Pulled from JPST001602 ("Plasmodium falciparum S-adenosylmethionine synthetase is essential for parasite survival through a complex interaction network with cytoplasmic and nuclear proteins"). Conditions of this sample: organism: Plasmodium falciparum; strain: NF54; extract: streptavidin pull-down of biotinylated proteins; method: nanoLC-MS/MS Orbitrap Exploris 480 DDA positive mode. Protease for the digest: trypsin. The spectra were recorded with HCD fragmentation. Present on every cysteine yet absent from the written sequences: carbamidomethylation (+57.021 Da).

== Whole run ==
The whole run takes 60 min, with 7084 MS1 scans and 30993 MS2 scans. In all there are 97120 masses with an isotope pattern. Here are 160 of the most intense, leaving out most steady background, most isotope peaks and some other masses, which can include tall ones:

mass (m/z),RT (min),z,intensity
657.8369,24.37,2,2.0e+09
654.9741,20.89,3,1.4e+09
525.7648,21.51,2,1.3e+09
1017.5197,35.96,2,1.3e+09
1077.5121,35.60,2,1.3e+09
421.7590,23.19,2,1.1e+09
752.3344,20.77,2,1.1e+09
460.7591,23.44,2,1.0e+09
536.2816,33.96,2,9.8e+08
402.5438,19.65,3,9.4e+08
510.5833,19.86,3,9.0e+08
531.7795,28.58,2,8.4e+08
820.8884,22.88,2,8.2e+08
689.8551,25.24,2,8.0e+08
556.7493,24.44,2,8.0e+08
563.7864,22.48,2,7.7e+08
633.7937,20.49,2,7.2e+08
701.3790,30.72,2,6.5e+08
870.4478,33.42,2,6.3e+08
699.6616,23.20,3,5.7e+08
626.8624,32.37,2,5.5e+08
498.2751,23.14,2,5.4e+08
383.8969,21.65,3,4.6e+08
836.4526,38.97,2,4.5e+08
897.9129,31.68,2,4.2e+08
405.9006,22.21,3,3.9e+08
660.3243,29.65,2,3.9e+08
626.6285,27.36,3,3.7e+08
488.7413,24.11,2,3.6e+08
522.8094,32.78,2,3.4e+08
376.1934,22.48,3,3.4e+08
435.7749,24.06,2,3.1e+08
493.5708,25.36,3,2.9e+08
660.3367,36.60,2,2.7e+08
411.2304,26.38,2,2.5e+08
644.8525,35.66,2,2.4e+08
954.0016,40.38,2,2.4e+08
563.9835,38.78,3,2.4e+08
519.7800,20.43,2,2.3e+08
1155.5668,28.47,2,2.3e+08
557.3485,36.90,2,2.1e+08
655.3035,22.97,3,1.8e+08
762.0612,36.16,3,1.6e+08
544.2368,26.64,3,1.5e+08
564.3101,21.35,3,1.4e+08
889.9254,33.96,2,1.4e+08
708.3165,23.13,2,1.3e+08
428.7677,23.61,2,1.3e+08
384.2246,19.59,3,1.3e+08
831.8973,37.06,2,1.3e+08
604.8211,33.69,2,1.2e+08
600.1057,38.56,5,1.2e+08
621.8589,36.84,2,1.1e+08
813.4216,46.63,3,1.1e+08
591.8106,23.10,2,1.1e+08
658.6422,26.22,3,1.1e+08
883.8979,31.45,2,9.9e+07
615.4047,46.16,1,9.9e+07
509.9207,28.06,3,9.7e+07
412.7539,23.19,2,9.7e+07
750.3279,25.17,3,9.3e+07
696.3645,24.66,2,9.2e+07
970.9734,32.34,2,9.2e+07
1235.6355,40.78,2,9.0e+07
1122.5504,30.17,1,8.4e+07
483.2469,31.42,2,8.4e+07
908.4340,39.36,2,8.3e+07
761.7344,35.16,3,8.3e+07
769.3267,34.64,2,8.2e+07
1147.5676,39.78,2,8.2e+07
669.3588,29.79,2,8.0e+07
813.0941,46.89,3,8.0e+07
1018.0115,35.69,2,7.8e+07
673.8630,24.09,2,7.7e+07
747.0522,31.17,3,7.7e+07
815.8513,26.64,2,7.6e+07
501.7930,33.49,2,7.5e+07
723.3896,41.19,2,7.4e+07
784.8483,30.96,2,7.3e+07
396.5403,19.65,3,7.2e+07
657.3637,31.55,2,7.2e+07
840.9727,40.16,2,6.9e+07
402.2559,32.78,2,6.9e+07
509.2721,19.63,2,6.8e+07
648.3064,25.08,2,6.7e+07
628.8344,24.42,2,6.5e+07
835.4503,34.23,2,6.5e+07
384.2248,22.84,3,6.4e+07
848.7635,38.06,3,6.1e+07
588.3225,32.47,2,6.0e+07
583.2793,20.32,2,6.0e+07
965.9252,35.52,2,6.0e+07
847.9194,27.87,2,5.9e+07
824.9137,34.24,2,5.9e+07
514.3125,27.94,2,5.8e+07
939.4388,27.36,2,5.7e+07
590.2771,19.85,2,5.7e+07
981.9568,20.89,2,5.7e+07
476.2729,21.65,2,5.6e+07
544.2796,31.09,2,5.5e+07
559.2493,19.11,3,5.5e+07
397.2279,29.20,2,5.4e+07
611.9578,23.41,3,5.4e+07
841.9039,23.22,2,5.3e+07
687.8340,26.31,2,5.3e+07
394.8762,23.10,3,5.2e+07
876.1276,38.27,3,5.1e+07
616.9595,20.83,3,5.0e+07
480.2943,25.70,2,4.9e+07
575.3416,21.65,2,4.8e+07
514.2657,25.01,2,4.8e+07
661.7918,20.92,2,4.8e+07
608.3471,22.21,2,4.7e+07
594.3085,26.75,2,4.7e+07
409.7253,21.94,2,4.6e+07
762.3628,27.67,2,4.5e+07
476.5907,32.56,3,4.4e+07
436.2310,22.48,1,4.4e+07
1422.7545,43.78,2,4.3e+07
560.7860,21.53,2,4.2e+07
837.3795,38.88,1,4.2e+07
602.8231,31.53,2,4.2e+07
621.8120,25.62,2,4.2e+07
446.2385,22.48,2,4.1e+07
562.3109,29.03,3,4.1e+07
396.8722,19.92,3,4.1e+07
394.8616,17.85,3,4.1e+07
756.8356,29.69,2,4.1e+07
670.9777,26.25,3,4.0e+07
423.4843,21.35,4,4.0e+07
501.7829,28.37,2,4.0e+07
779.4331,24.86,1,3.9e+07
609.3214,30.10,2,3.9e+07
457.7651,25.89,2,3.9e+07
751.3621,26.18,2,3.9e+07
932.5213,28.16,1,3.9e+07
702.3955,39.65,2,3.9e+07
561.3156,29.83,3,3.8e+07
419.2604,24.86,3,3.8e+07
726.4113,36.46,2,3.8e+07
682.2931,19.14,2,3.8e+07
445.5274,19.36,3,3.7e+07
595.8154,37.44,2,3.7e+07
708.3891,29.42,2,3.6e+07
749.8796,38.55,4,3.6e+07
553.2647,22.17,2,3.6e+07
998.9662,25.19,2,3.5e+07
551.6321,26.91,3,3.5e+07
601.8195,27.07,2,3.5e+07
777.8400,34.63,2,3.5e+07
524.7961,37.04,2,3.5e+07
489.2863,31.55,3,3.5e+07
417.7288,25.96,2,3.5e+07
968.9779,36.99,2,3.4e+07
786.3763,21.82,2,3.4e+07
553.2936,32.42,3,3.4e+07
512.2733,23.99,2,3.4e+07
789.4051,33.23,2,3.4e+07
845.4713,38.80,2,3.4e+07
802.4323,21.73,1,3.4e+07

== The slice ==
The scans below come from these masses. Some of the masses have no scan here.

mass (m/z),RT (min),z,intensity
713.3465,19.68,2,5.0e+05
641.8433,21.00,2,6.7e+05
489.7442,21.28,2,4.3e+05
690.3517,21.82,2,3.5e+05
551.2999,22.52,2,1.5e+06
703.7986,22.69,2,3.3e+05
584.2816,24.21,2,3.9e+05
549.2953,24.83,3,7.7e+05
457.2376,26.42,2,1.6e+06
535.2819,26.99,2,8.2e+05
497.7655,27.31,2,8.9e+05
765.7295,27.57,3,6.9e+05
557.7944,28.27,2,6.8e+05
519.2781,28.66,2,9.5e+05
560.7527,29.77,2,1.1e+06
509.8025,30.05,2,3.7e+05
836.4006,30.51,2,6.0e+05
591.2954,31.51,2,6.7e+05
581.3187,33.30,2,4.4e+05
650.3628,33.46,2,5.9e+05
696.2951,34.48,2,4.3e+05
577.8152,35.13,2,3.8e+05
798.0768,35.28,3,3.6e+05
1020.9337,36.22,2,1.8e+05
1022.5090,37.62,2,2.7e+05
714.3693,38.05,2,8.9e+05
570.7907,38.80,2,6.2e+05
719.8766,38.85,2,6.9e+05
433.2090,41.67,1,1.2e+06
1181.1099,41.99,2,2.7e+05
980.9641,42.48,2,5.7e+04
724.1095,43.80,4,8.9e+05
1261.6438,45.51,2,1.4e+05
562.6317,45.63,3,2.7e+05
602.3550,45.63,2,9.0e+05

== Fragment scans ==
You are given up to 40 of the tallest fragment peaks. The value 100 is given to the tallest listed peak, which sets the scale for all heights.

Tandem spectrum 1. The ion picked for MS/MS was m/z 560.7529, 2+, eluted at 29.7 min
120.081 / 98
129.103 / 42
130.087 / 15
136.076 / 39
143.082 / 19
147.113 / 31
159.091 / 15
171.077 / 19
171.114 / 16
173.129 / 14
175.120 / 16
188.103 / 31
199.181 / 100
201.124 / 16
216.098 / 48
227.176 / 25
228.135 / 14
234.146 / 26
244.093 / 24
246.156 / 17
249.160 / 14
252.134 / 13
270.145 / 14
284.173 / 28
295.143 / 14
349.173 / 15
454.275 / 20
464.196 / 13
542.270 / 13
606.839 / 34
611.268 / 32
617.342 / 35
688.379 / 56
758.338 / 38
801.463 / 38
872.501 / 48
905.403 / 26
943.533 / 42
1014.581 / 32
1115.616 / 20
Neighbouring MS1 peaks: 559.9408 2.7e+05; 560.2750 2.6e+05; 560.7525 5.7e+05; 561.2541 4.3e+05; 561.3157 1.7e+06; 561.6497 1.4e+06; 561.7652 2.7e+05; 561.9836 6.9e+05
Labelled peaks:
- 120.081: Imm-F
- 216.098: b2
- 129.103: y1-H2O
- 758.338: y6
- 611.268: y5
- 147.113: y1
- 188.103: a2
- 234.146: y2
- 905.403: y7
- 130.087: y1-NH3
- 349.173: y3
- 464.196: y4
Top hit: NTFFFDDSK
Probability: 99%
Likely interfering peptide: IINEPTAAAIAYGLHK [z=3] - b2 227.176, y2 284.173, y4 454.275, y5 617.342, y6 688.379, y7 801.463, y8 872.501, y9 943.533, y10 1014.581, y11 1115.616

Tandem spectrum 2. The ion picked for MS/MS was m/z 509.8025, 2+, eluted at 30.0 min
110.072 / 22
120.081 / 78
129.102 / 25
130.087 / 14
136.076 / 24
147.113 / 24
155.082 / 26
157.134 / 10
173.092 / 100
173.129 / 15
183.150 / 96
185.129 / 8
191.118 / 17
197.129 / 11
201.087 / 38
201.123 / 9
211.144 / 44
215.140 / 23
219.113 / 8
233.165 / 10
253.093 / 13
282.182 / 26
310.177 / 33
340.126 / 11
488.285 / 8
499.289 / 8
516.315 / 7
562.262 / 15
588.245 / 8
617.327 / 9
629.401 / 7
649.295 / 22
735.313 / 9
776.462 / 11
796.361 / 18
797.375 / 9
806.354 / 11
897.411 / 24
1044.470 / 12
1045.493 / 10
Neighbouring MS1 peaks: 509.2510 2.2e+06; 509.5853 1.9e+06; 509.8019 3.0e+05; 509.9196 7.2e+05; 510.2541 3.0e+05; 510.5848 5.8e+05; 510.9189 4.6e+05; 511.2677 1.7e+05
Labelled peaks:
- 120.081: Imm-F
- 129.102: y1-H2O
- 147.113: y1
- 215.140: a2
- 130.087: y1-NH3
- 776.462: y6
- 499.289: y4-NH3
- 516.315: y4
- 629.401: y5
Top hit: EIFIQLQK
Probability: 98%
Likely interfering peptide: AEPLAFTFSHDYK [z=3] - b2 201.087, y2 310.177, y4 562.262, y5 649.295, y6 796.361, y7 897.411

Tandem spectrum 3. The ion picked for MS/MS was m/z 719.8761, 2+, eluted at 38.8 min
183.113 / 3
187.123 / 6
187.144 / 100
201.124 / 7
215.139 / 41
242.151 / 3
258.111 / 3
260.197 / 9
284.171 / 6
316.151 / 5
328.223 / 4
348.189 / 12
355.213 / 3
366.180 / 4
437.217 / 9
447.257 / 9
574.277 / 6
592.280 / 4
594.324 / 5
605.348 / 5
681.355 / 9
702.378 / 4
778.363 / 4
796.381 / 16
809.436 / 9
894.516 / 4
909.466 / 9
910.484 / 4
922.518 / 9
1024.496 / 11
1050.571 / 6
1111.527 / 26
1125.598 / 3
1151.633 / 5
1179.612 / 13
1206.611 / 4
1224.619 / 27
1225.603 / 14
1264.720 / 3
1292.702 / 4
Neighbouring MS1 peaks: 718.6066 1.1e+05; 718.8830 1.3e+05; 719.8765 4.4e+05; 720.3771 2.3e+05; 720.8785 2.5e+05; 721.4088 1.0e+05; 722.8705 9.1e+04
Labelled peaks:
- 187.144: a2
- 215.139: b2
- 1224.619: y11
- 1111.527: y10
- 796.381: y7
- 348.189: y3
- 1024.496: y9
- 909.466: y8
- 681.355: y6
- 447.257: y4
- 201.124: internal LS
- 316.151: internal LSD
- 594.324: y5
- 328.223: b3
- 1206.611: y11-H2O
- 183.113: internal LS-H2O
Top hit: TILSDIDSFVNSK
Probability: 99%

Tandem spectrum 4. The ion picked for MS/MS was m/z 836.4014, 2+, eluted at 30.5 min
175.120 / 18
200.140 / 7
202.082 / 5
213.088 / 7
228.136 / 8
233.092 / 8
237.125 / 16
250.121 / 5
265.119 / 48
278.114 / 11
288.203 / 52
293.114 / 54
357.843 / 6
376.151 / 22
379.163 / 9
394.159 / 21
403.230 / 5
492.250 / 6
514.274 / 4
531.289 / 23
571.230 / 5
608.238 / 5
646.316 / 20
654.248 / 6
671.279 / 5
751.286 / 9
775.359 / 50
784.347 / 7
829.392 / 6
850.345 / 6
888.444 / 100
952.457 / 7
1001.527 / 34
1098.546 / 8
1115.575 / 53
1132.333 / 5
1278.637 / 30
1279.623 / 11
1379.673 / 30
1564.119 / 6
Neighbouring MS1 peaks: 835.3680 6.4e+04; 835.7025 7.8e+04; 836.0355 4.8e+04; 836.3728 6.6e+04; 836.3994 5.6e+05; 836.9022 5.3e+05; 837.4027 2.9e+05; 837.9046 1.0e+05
Labelled peaks:
- 888.444: y7
- 293.114: b2
- 1115.575: y9
- 288.203: y2
- 775.359: y6
- 265.119: a2
- 1001.527: y8
- 1278.637: y10
- 1379.673: y11
- 531.289: y4
- 376.151: b3-H2O
- 394.159: b3
- 646.316: y5
- 175.120: y1
- 278.114: internal YN
- 379.163: internal TYN
- 1098.546: y9-NH3
- 228.136: internal NI
- 784.347: b6
- 200.140: internal NI-CO
- 654.248: b5-NH3
- 492.250: internal TYNI
- 250.121: internal YN-CO
- 403.230: y3
Top hit: YETYNILEDQDIR
Probability: 99%

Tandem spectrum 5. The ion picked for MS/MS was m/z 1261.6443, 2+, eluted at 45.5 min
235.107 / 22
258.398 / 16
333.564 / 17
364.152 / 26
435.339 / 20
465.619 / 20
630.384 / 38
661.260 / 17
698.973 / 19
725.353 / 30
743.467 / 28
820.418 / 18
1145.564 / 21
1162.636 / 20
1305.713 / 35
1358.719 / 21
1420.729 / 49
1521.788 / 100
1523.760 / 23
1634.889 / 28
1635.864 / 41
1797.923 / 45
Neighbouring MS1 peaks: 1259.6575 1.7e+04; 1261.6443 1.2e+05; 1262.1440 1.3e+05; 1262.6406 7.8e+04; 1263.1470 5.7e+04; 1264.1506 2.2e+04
Labelled peaks:
- 1521.788: y13
- 1420.729: y12
- 1797.923: y15
- 630.384: y5
- 1305.713: y11
- 725.353: b6
- 743.467: y6
- 1634.889: y14
- 364.152: b3
- 235.107: b2
Top hit: YAETFLYLTN(deam)GYNLDIEQIIK
Probability: 90%

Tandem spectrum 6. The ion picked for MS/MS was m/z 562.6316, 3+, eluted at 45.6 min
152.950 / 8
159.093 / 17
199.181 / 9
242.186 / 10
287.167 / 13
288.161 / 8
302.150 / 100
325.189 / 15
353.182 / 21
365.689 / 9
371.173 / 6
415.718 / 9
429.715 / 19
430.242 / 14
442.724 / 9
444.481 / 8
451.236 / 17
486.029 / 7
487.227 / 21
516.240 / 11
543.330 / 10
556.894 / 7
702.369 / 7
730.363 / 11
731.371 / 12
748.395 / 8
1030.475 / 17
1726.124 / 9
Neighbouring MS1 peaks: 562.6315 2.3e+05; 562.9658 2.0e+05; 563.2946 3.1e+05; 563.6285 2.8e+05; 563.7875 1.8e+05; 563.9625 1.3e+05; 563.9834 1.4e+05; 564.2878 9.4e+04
Labelled peaks: no assignments
Top hit: no peptide assigned

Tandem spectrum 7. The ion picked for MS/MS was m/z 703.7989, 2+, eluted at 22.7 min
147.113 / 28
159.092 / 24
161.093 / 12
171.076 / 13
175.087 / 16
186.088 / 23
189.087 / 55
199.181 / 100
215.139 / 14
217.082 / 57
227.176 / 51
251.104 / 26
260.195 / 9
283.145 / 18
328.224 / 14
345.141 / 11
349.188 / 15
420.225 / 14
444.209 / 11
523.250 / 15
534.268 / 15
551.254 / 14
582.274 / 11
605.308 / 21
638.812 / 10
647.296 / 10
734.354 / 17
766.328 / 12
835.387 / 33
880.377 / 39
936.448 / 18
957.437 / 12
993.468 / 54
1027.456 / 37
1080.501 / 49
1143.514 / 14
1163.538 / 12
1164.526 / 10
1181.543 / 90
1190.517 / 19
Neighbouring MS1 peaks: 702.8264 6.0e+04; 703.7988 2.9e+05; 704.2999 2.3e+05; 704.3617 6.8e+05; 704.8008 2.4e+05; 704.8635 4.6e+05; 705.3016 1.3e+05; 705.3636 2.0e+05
Labelled peaks:
- 217.082: b2
- 189.087: a2
- 880.377: y7
- 1027.456: y8
- 147.113: y1
- 1190.517: y9
- 523.250: y4
- 766.328: y6
Top hit: SEYFNNENFDK
Probability: 99%

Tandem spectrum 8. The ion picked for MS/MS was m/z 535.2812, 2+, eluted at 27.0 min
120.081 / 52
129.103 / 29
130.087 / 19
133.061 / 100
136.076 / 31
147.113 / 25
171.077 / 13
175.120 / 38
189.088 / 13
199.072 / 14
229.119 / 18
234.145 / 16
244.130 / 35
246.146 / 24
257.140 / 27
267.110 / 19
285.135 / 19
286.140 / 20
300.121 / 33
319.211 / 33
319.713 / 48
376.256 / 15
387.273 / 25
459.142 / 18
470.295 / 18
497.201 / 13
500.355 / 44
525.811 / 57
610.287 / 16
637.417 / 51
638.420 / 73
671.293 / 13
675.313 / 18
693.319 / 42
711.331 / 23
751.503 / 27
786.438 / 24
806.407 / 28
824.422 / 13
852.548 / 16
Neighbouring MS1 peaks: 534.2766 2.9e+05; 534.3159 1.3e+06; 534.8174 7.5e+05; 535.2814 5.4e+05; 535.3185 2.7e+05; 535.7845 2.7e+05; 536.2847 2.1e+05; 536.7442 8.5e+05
Labelled peaks:
- 133.061: y1
- 693.319: b6-H2O
- 806.407: b7-H2O
- 246.146: y2
- 711.331: b6
- 267.110: b2
- 229.119: y2-NH3
- 610.287: b5
- 824.422: b7
- 497.201: b4
Top hit: EHTEITILN
Probability: 99%

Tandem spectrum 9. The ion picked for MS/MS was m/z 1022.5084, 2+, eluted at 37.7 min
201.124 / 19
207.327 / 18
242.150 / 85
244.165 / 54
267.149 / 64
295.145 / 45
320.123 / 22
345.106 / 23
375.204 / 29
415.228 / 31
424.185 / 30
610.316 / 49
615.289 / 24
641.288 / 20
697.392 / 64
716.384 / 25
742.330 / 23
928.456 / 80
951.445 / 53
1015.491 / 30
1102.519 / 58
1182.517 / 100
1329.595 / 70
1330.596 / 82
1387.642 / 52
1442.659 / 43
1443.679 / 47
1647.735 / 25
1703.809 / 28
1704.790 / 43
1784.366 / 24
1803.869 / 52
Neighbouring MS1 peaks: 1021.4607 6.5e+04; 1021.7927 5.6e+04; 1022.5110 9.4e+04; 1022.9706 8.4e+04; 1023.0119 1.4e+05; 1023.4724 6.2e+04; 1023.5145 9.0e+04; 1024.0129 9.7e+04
Labelled peaks:
- 1182.517: y11
- 242.150: b2
- 1330.596: y12 iso1
- 1329.595: y12
- 697.392: b7-H2O
- 951.445: y8
- 610.316: y5
- 1442.659: y13
- 375.204: internal GGFL
- 1703.809: y16
Top hit: IQVGGFLFGSSPEDNSYVK
Probability: 90%

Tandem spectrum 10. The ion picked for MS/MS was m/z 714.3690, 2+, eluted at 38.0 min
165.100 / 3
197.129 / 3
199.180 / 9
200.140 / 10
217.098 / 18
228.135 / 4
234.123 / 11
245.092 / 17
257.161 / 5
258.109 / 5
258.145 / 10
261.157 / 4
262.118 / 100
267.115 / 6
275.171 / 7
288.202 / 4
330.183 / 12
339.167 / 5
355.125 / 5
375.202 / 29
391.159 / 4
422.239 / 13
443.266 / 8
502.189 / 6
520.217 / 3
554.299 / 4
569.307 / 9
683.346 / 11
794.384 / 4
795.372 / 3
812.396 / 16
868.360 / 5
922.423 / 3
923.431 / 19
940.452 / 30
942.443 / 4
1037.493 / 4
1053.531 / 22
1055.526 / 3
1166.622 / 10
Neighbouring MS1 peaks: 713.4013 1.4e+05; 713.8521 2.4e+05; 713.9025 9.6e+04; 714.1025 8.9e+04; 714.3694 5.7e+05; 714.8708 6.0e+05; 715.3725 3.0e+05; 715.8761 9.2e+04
Labelled peaks:
- 262.118: b2
- 940.452: y7
- 375.202: b3
- 1053.531: y8
- 923.431: y7-NH3
- 245.092: b2-NH3
- 812.396: y6
- 422.239: y3
- 234.123: a2
- 683.346: y5
- 200.140: internal NL-CO
- 1166.622: y9
- 258.145: y2-NH3
- 569.307: y4
- 275.171: y2
- 257.161: y2-H2O
- 258.109: internal QE
- 228.135: internal NL
- 794.384: y6-H2O
- 391.159: internal ENF
- 795.372: y6-NH3
Top hit: FNLLQENFFQK
Probability: 99%

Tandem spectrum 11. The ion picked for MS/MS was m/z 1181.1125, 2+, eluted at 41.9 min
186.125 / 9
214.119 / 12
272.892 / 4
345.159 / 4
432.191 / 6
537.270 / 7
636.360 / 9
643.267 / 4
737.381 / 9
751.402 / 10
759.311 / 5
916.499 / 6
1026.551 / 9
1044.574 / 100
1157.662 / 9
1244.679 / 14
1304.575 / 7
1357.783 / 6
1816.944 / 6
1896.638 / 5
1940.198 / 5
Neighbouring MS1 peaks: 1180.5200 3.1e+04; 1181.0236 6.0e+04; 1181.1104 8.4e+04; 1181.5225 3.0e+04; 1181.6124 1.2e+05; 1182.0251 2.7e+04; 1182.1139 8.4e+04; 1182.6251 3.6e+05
Labelled peaks:
- 1044.574: y9
- 1244.679: y11
- 214.119: b2
- 186.125: a2
- 1026.551: y9-H2O
- 1157.662: y10
- 737.381: y6
- 537.270: y4
- 1816.944: y16
- 1357.783: y12
- 432.191: b4
- 345.159: b3
Top hit: NVMSLSENELSLPPLTVQDFK
Probability: 99%

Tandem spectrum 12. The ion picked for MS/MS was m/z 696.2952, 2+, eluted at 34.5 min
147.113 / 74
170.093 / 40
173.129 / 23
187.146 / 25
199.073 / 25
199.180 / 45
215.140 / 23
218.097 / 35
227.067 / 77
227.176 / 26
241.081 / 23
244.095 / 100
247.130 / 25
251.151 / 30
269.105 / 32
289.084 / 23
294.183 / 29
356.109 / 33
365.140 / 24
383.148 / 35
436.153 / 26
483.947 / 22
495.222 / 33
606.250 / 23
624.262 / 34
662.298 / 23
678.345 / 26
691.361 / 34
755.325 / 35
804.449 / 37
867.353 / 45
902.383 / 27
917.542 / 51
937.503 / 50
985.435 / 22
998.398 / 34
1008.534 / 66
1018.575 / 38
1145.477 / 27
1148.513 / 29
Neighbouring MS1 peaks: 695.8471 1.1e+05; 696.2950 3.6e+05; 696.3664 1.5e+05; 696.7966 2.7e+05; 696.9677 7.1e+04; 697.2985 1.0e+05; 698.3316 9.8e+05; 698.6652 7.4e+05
Labelled peaks:
- 244.095: b2
- 227.067: b2-NH3
- 867.353: b7
- 998.398: b8
- 356.109: b3-NH3
- 495.222: internal DEIH
- 1148.513: y9
- 1145.477: b9
- 247.130: y2
- 662.298: y5
Top hit: DQEDEIHMFLD
Probability: 99%

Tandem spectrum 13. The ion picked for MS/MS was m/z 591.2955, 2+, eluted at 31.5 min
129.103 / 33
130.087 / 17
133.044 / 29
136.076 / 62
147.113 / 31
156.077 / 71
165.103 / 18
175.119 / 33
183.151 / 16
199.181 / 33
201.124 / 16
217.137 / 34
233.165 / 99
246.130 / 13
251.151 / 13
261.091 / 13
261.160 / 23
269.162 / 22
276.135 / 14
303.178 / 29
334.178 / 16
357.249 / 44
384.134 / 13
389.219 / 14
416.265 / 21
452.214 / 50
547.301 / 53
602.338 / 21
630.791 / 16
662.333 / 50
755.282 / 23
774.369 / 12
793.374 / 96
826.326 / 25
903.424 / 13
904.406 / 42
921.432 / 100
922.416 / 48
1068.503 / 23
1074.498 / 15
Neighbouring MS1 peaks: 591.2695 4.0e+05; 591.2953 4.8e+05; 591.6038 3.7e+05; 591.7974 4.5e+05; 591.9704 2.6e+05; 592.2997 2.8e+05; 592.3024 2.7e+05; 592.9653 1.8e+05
Labelled peaks:
- 921.432: y7
- 233.165: a2
- 793.374: y6
- 547.301: y4
- 452.214: y7-H2O^2
- 662.333: y5
- 904.406: y7-NH3
- 175.119: y1
- 303.178: y2
- 261.160: b2
- 1068.503: y8
- 416.265: y3
- 389.219: b3
- 276.135: internal FQ
- 903.424: y7-H2O
Top hit: LFQMDMIQR
Probability: 99%

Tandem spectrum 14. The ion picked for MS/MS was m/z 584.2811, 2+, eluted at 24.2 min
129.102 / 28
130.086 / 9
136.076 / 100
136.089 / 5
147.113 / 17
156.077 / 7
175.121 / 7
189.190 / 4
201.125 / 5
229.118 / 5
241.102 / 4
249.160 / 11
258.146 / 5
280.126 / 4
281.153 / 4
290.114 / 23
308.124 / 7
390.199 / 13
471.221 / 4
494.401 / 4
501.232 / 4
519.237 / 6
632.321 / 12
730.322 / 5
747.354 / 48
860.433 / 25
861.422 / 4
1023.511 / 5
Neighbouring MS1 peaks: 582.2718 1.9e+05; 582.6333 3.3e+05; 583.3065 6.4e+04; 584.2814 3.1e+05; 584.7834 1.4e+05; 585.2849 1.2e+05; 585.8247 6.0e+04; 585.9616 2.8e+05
Labelled peaks:
- 136.076: Imm-Y
- 747.354: y6
- 129.102: y1-H2O
- 860.433: y7
- 290.114: b3-H2O
- 147.113: y1
- 390.199: y3
- 632.321: y5
- 130.086: y1-NH3
- 308.124: b3
- 519.237: y4
- 1023.511: y8
- 730.322: y6-NH3
- 201.125: internal LD-CO
- 258.146: y2-H2O
- 229.118: internal LD
- 501.232: y4-H2O
- 280.126: a3
Top hit: GSYLDLENEK
Probability: 99%

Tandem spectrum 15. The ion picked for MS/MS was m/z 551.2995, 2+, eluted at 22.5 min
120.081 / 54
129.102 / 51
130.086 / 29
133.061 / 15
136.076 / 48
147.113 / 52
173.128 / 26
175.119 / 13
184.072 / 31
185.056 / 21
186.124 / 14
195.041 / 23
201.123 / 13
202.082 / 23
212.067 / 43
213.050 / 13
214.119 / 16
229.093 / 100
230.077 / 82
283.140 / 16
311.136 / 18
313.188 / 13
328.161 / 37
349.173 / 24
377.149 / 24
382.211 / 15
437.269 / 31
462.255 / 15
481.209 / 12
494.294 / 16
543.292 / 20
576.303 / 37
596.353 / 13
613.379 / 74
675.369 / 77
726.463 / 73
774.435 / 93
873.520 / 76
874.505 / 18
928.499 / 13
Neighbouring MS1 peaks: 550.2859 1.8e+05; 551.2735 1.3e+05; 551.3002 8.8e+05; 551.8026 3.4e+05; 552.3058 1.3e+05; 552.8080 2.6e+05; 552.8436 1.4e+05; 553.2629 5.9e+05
Labelled peaks:
- 229.093: b2
- 774.435: y7
- 675.369: y6
- 147.113: y1
- 129.102: y1-H2O
- 212.067: b2-NH3
- 328.161: b3
- 576.303: y5
- 130.086: y1-NH3
- 173.128: internal LS-CO
- 349.173: y3
- 311.136: b3-NH3
- 214.119: internal NV
- 462.255: y4
- 186.124: internal NV-CO
- 201.123: internal LS
- 313.188: internal NVV
Top hit: NNVVVNLSDK
Probability: 99%

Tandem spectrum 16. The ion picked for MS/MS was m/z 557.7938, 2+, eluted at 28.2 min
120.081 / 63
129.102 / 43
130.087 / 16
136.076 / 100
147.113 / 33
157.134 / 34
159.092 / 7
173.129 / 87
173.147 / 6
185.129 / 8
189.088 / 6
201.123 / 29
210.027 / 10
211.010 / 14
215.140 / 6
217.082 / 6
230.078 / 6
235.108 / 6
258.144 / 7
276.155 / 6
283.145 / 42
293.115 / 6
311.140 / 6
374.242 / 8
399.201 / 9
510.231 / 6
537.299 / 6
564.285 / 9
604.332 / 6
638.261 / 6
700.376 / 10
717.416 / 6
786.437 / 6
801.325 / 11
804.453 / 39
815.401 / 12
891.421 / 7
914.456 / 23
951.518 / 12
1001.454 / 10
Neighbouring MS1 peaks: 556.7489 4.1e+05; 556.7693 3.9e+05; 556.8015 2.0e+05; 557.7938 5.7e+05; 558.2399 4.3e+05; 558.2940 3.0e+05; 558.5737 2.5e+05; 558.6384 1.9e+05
Labelled peaks:
- 136.076: Imm-Y
- 173.129: internal SI-CO
- 120.081: Imm-F
- 129.102: y1-H2O
- 283.145: a2
- 804.453: y7
- 147.113: y1
- 201.123: internal SI
- 130.087: y1-NH3
- 951.518: y8
- 604.332: y5
- 235.108: internal FS
- 311.140: b2
- 786.437: y7-H2O
- 717.416: y6
- 215.140: internal TI
Top hit: YFSINETIK
Probability: 99%

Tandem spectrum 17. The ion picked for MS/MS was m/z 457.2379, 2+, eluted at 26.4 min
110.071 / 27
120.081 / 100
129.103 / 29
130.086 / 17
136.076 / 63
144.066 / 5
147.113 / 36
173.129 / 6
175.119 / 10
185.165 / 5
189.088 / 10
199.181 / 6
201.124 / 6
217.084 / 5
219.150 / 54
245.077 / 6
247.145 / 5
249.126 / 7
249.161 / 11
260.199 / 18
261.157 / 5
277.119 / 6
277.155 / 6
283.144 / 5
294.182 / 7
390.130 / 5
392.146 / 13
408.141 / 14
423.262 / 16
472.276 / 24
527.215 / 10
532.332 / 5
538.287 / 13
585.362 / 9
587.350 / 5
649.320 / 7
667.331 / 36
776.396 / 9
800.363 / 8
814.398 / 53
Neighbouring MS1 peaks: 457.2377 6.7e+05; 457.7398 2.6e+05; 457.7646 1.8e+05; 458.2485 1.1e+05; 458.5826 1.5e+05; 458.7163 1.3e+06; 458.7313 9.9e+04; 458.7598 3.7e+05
Labelled peaks:
- 120.081: Imm-F
- 136.076: Imm-Y
- 219.150: a2
- 814.398: y6
- 667.331: y5
- 147.113: y1
- 129.103: y1-H2O
- 260.199: y2
- 130.086: y1-NH3
- 423.262: y3
- 408.141: internal EDY
- 392.146: internal FED
- 538.287: y4
- 249.161: internal YL-CO
- 649.320: y5-H2O
- 249.126: internal FE-CO
- 245.077: internal ED
- 277.119: internal FE
- 277.155: internal YL
- 217.084: internal ED-CO
- 247.145: b2
- 390.130: internal EDY-H2O
Top hit: VFEDYLK
Probability: 99%

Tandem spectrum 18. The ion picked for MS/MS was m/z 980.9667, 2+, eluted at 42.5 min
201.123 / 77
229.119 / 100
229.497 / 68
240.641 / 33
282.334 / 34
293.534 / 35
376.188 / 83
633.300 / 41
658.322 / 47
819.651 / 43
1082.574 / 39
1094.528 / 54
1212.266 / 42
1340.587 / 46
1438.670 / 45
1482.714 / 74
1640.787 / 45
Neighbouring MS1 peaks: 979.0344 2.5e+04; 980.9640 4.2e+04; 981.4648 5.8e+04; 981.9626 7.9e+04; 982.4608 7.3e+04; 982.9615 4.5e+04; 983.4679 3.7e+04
Labelled peaks:
- 229.119: b2
- 376.188: b3
- 201.123: a2
- 658.322: y5
- 1438.670: y11
Top hit: DIFFYNDQIFFSNYK
Probability: 90%

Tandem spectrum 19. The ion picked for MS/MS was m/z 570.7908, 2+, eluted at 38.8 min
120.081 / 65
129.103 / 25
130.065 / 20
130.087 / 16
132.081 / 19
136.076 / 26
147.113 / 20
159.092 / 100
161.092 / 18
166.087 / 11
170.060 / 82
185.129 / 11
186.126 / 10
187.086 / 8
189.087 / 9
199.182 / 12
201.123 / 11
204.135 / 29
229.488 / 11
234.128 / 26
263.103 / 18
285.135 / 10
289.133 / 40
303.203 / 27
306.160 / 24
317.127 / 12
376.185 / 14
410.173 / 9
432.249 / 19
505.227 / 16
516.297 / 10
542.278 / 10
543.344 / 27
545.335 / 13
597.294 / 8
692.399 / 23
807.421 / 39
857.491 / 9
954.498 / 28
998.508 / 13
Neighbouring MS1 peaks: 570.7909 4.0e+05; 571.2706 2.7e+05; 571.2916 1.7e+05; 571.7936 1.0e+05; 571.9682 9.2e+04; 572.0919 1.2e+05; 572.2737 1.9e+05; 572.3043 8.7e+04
Labelled peaks:
- 159.092: Imm-W
- 120.081: Imm-F
- 807.421: y7
- 204.135: y2
- 954.498: y8
- 303.203: y3
- 129.103: y1-H2O
- 306.160: a2
- 692.399: y6
- 147.113: y1
- 432.249: y4
- 263.103: internal FD
- 130.087: y1-NH3
- 376.185: internal DFI
- 545.335: y5
- 186.126: y2-H2O
- 410.173: internal FDF
Top hit: WFDFIEVGK
Probability: 99%

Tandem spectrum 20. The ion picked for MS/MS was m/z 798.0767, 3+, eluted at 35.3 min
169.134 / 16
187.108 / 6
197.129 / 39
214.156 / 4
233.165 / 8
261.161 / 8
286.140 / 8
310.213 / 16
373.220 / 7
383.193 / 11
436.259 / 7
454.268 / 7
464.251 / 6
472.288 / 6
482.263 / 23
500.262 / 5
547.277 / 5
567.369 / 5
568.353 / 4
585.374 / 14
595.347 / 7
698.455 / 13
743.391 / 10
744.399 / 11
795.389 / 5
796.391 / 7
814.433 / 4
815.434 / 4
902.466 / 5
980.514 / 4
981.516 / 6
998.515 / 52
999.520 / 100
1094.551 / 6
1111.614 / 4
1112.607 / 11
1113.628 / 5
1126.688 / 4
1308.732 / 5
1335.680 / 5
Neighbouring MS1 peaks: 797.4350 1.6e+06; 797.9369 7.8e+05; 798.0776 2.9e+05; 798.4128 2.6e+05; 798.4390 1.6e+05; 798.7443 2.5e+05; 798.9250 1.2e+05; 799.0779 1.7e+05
Labelled peaks:
- 585.374: y5
- 698.455: y6
- 373.220: y3
- 1094.551: y19-H2O^2
- 472.288: y4
- 187.108: b2
- 567.369: y5-H2O
- 980.514: y17^2
- 568.353: y5-NH3
- 1126.688: y10
Top hit: SVMDFQEEDGKESIVIIVPTR
Probability: 90%

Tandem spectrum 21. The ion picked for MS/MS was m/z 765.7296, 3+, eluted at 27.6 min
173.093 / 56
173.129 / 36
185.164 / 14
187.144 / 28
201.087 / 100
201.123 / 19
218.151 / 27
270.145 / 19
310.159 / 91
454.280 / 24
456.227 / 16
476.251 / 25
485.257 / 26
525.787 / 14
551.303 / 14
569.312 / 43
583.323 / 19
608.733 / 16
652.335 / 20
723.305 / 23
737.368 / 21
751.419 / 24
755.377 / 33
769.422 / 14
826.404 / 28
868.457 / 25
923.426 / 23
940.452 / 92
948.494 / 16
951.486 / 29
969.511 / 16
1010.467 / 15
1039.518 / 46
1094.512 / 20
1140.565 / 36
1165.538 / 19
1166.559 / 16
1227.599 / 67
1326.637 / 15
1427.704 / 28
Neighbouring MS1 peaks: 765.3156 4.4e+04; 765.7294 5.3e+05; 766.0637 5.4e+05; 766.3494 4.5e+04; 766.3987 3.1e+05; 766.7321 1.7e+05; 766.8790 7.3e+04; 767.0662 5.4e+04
Labelled peaks:
- 201.087: b2
- 940.452: y8
- 1227.599: y11
- 173.093: a2
- 1039.518: y9
- 569.312: internal TK(bio)I
- 1140.565: y10
- 755.377: b5
- 1427.704: y13
- 826.404: y7
- 218.151: y2
- 485.257: b7^2
- 476.251: b7-H2O^2
- 868.457: b6
- 454.280: y4
- 923.426: y8-NH3
- 737.368: b5-H2O
- 583.323: y5
- 201.123: y2-NH3
- 456.227: internal TK(bio)
- 969.511: b7
- 525.787: b8-H2O^2
- 551.303: internal TK(bio)I-H2O
Top hit: AEVTK(bio)ITVSTVNNEEHVAK
Probability: 85%
Not ruled out: something else 15%

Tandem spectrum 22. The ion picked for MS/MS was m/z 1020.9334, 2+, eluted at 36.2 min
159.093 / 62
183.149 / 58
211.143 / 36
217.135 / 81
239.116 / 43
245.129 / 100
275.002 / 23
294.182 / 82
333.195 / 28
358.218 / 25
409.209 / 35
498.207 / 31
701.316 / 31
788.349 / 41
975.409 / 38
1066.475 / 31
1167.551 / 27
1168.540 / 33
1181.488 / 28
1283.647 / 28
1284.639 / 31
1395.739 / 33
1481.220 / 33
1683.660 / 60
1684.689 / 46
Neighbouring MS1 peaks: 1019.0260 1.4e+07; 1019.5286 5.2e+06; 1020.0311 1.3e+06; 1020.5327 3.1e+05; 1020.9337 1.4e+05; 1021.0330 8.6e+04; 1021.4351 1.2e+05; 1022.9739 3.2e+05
Labelled peaks:
- 245.129: b2
- 294.182: y2
- 217.135: a2
- 1683.660: y14
- 183.149: internal PL-CO
- 788.349: y6
- 975.409: b9
- 211.143: internal PL
- 409.209: y3
- 701.316: y5
- 1181.488: y9
- 358.218: b3
Top hit: FPLSGENDDFMSYEDFK
Probability: 99%

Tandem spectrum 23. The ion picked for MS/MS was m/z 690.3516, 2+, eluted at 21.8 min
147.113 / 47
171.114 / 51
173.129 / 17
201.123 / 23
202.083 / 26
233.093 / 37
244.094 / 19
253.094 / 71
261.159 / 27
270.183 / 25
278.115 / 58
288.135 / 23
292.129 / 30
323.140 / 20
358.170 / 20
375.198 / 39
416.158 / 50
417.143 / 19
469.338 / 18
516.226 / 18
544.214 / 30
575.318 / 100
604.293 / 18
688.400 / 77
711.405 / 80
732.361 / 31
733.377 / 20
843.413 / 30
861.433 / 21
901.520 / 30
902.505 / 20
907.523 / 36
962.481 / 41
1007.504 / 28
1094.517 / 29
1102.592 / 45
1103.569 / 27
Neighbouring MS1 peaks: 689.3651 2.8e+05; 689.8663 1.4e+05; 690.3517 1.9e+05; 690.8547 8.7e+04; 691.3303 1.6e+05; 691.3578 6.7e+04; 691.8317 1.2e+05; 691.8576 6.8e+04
Labelled peaks:
- 575.318: y5
- 688.400: y6
- 278.115: b2
- 147.113: y1
- 1102.592: y10
- 375.198: y3
- 901.520: y8
- 261.159: y2
- 358.170: y3-NH3
Top hit: YNSNNVISINNK
Probability: 99%

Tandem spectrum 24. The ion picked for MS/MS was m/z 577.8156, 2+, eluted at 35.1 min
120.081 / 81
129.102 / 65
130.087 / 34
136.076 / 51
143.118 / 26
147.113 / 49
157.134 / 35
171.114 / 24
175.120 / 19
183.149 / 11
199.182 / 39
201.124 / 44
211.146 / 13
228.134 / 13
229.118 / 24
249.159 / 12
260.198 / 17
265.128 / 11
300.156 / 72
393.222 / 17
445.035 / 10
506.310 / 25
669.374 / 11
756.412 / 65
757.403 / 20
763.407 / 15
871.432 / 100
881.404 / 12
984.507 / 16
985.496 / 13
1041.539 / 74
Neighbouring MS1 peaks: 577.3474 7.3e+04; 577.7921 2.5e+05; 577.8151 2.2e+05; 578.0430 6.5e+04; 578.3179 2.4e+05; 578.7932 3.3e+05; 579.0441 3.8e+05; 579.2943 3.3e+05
Labelled peaks:
- 871.432: y7
- 120.081: Imm-F
- 1041.539: y9
- 756.412: y6
- 136.076: Imm-Y
- 201.124: internal ID-CO
- 143.118: a2
- 506.310: y4
- 229.118: internal ID
- 171.114: b2
- 175.120: y1
- 393.222: y3
- 984.507: y8
- 669.374: y5
Top hit: LGIDSYIFAR
Probability: 99%

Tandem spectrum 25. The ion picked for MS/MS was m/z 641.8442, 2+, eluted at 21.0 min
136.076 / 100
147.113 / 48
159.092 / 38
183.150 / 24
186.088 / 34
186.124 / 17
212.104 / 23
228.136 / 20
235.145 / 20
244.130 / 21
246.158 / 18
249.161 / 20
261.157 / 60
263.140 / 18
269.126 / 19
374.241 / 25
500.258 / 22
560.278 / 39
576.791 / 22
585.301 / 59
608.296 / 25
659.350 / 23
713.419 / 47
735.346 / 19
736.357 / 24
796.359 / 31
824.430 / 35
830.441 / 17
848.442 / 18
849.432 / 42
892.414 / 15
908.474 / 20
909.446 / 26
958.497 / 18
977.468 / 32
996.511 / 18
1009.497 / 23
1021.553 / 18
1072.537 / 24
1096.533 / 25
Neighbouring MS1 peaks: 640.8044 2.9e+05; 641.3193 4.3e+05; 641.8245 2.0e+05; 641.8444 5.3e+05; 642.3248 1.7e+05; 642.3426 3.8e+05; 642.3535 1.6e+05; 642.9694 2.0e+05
Labelled peaks:
- 261.157: y2
- 585.301: y10^2
- 147.113: y1
- 796.359: b7
- 909.446: b8
- 374.241: y3
- 183.150: a2
- 1072.537: y9
- 576.791: y10-NH3^2
- 244.130: y2-NH3
- 958.497: y8
- 830.441: y7
- 892.414: b8-NH3
Top hit: LPNQNNDILNK
Probability: 99%

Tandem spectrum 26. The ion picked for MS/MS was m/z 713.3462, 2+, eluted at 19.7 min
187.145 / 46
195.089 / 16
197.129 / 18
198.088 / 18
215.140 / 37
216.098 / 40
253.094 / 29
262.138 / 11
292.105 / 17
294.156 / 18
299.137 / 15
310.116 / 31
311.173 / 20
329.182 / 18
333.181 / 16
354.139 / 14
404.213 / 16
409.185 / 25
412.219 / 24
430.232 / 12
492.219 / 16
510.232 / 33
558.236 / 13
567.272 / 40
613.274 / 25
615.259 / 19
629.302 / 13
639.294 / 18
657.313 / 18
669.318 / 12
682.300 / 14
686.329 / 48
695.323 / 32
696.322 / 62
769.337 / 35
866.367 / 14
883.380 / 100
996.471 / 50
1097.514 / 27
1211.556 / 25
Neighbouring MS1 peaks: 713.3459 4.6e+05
Labelled peaks:
- 883.380: y8
- 996.471: y9
- 187.145: a2
- 216.098: internal TN
- 567.272: y5
- 215.140: b2
- 769.337: y7
- 1097.514: y10
- 1211.556: y11
- 412.219: b4-H2O
- 311.173: b3-H2O
- 329.182: b3
- 197.129: b2-H2O
- 198.088: internal TN-H2O
- 404.213: y4
- 333.181: y3
- 866.367: y8-NH3
- 682.300: y6
- 430.232: b4
- 262.138: y2
Top hit: LTNTINSDYAADK
Probability: 99%

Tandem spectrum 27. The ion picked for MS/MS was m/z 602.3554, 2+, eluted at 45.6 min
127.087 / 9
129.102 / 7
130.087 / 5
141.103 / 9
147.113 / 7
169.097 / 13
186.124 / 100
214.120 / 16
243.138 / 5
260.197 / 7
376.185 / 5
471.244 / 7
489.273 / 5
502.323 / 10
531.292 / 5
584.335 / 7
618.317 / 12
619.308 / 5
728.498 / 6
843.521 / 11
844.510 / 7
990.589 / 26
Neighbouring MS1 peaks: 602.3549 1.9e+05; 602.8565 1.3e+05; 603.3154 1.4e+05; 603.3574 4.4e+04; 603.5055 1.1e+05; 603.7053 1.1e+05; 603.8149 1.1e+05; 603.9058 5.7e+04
Labelled peaks:
- 186.124: a2
- 990.589: y8
- 214.120: b2
- 843.521: y7
- 502.323: y4
- 147.113: y1
- 471.244: internal DLIE
- 260.197: y2
- 129.102: y1-H2O
- 728.498: y6
- 130.087: y1-NH3
- 376.185: internal FDL
- 489.273: internal FDLI
Top hit: NVFDLIEIIK
Probability: 99%

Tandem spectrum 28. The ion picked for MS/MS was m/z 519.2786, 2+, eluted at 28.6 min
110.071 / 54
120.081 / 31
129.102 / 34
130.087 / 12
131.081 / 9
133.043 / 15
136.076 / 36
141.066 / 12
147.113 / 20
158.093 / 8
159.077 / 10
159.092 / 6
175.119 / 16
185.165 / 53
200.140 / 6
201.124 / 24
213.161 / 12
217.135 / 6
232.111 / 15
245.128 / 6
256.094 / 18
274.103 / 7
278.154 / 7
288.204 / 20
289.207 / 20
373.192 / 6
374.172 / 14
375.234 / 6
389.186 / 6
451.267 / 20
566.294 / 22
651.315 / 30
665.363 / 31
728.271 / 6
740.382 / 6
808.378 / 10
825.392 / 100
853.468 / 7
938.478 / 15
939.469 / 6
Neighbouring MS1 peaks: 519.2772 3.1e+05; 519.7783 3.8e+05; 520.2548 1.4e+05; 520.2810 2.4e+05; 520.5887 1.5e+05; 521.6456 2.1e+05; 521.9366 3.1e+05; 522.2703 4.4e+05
Labelled peaks:
- 825.392: y6
- 185.165: a2
- 136.076: Imm-Y
- 665.363: y5
- 566.294: y4
- 451.267: y3
- 288.204: y2
- 175.119: y1
- 133.043: Imm-C(cam)
- 938.478: y7
- 213.161: b2
- 158.093: y1-NH3
- 373.192: b3
Top hit: VLCVDYLR
Probability: 99%

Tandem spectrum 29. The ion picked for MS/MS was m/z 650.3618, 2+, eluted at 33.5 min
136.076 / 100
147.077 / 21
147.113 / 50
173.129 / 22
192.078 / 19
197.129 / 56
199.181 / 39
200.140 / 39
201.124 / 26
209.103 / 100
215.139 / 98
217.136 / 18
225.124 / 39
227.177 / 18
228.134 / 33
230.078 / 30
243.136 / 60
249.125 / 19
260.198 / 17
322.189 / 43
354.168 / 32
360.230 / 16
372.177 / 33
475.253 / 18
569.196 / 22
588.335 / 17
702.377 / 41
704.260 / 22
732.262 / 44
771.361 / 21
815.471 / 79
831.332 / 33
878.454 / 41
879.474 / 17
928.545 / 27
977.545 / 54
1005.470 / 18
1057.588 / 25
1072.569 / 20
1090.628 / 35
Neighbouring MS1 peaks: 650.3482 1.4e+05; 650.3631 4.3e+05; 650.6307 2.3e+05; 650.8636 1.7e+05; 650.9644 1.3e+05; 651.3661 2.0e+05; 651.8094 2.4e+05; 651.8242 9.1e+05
Labelled peaks:
- 215.139: a2
- 815.471: y7
- 243.136: b2
- 147.113: y1
- 702.377: y6
- 225.124: b2-H2O
- 372.177: b3
- 354.168: b3-H2O
- 928.545: y8
- 1057.588: y9
- 475.253: y4
- 588.335: y5
- 360.230: y3
Top hit: ELEIINIDNVK
Probability: 99%
Likely interfering peptide: SHNDDYVLAYDNFTFK [z=3] - b5 569.196, b6 732.262, b7 831.332, y8 1005.470

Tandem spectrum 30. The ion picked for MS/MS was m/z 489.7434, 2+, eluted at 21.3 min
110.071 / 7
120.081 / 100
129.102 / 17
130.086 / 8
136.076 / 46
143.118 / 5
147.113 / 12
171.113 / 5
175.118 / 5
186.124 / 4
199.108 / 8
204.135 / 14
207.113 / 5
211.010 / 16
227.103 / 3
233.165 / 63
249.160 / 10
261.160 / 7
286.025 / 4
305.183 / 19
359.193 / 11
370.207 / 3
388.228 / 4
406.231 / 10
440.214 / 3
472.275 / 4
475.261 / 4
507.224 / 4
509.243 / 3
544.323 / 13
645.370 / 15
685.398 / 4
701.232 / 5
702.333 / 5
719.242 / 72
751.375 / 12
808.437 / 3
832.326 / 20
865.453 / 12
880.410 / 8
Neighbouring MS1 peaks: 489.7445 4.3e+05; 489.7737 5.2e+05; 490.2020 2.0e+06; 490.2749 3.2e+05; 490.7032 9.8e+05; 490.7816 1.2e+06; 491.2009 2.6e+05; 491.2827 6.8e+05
Labelled peaks:
- 136.076: Imm-Y
- 129.102: y1-H2O
- 147.113: y1
- 359.193: y3
- 249.160: a2
- 130.086: y1-NH3
- 702.333: y6
- 472.275: y4
Top hit: YIDDIPDK
Probability: 98%
Likely interfering peptide: LGYTGVVNR [z=2] - b2 171.113, y1 175.118, y3 388.228, y5 544.323, y6 645.370, y7 808.437, y8 865.453

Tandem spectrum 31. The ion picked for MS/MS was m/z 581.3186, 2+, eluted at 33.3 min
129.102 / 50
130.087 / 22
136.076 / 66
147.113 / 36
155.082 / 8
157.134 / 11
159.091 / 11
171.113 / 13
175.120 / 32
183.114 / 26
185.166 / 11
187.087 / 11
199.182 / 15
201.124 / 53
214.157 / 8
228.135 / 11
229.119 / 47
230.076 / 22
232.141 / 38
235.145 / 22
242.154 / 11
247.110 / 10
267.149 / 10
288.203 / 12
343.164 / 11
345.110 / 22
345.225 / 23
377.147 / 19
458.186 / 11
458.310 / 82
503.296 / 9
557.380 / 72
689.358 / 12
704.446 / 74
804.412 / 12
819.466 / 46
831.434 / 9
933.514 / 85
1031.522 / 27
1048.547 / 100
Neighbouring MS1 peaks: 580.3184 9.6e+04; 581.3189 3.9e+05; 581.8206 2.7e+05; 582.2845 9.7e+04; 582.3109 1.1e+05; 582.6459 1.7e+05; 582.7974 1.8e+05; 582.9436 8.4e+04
Labelled peaks:
- 1048.547: y9
- 933.514: y8
- 458.310: y4
- 704.446: y6
- 557.380: y5
- 201.124: a2
- 229.119: b2
- 819.466: y7
- 232.141: y2
- 175.120: y1
- 1031.522: y9-NH3
- 345.225: y3
- 230.076: internal DN
- 377.147: internal NDF
- 171.113: internal LG
- 458.186: b4
- 343.164: b3
Top hit: IDNDFVLLGR
Probability: 99%

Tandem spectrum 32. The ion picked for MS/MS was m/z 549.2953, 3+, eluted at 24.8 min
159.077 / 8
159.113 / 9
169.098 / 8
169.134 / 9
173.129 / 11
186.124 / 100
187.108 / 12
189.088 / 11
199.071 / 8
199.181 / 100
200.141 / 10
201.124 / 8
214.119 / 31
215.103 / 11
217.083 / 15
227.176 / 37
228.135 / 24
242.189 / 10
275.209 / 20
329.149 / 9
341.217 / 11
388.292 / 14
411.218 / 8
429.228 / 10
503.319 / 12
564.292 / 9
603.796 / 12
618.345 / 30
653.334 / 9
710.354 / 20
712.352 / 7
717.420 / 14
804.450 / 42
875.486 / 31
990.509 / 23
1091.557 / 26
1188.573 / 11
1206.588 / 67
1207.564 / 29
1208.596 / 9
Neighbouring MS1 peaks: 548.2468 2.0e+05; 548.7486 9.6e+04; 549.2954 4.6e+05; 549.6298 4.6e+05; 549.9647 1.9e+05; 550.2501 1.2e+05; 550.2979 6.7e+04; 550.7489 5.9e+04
Labelled peaks:
- 186.124: internal NV-CO
- 199.181: a2
- 1206.588: y11
- 804.450: y7
- 227.176: b2
- 214.119: internal NV
- 875.486: y8
- 618.345: y5
- 1091.557: y10
- 228.135: internal LN
- 990.509: y9
- 710.354: y13^2
- 275.209: y2
- 217.083: internal DT
- 717.420: y6
- 388.292: y3
- 503.319: y4
- 187.108: internal SV
- 603.796: y11^2
- 189.088: internal DT-CO
- 215.103: internal VD
- 341.217: b3
- 1188.573: y11-H2O
- 242.189: internal IK
- 200.141: internal LN-CO
- 159.113: internal SV-CO
- 653.334: y12^2
- 329.149: internal NVD
- 169.098: internal SV-H2O
- 199.071: internal DT-H2O
- 159.077: internal AS
Top hit: ILNVDTDASVDDIKK
Probability: 99%

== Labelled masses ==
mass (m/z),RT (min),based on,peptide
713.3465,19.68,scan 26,LTNTINSDYAADK
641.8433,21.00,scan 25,LPNQNNDILNK
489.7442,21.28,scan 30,YIDDIPDK
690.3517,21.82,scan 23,YNSNNVISINNK
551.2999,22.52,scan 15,NNVVVNLSDK
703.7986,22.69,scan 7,SEYFNNENFDK
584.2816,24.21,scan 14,GSYLDLENEK
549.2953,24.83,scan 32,ILNVDTDASVDDIKK
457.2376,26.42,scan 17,VFEDYLK
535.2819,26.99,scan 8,EHTEITILN
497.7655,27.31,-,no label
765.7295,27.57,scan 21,AEVTK(bio)ITVSTVNNEEHVAK
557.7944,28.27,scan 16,YFSINETIK
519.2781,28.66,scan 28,VLCVDYLR
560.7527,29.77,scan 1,NTFFFDDSK
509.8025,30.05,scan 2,EIFIQLQK
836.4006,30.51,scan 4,YETYNILEDQDIR
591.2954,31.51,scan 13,LFQMDMIQR
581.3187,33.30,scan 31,IDNDFVLLGR
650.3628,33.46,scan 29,ELEIINIDNVK
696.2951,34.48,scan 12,DQEDEIHMFLD
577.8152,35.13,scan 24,LGIDSYIFAR
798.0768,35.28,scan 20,SVMDFQEEDGKESIVIIVPTR
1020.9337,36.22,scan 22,FPLSGENDDFMSYEDFK
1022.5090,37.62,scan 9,IQVGGFLFGSSPEDNSYVK
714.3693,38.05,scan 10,FNLLQENFFQK
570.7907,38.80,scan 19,WFDFIEVGK
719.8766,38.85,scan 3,TILSDIDSFVNSK
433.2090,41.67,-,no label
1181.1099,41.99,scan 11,NVMSLSENELSLPPLTVQDFK
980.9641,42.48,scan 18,DIFFYNDQIFFSNYK
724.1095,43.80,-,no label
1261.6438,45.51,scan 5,YAETFLYLTN(deam)GYNLDIEQIIK
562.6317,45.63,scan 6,no label
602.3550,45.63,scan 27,NVFDLIEIIK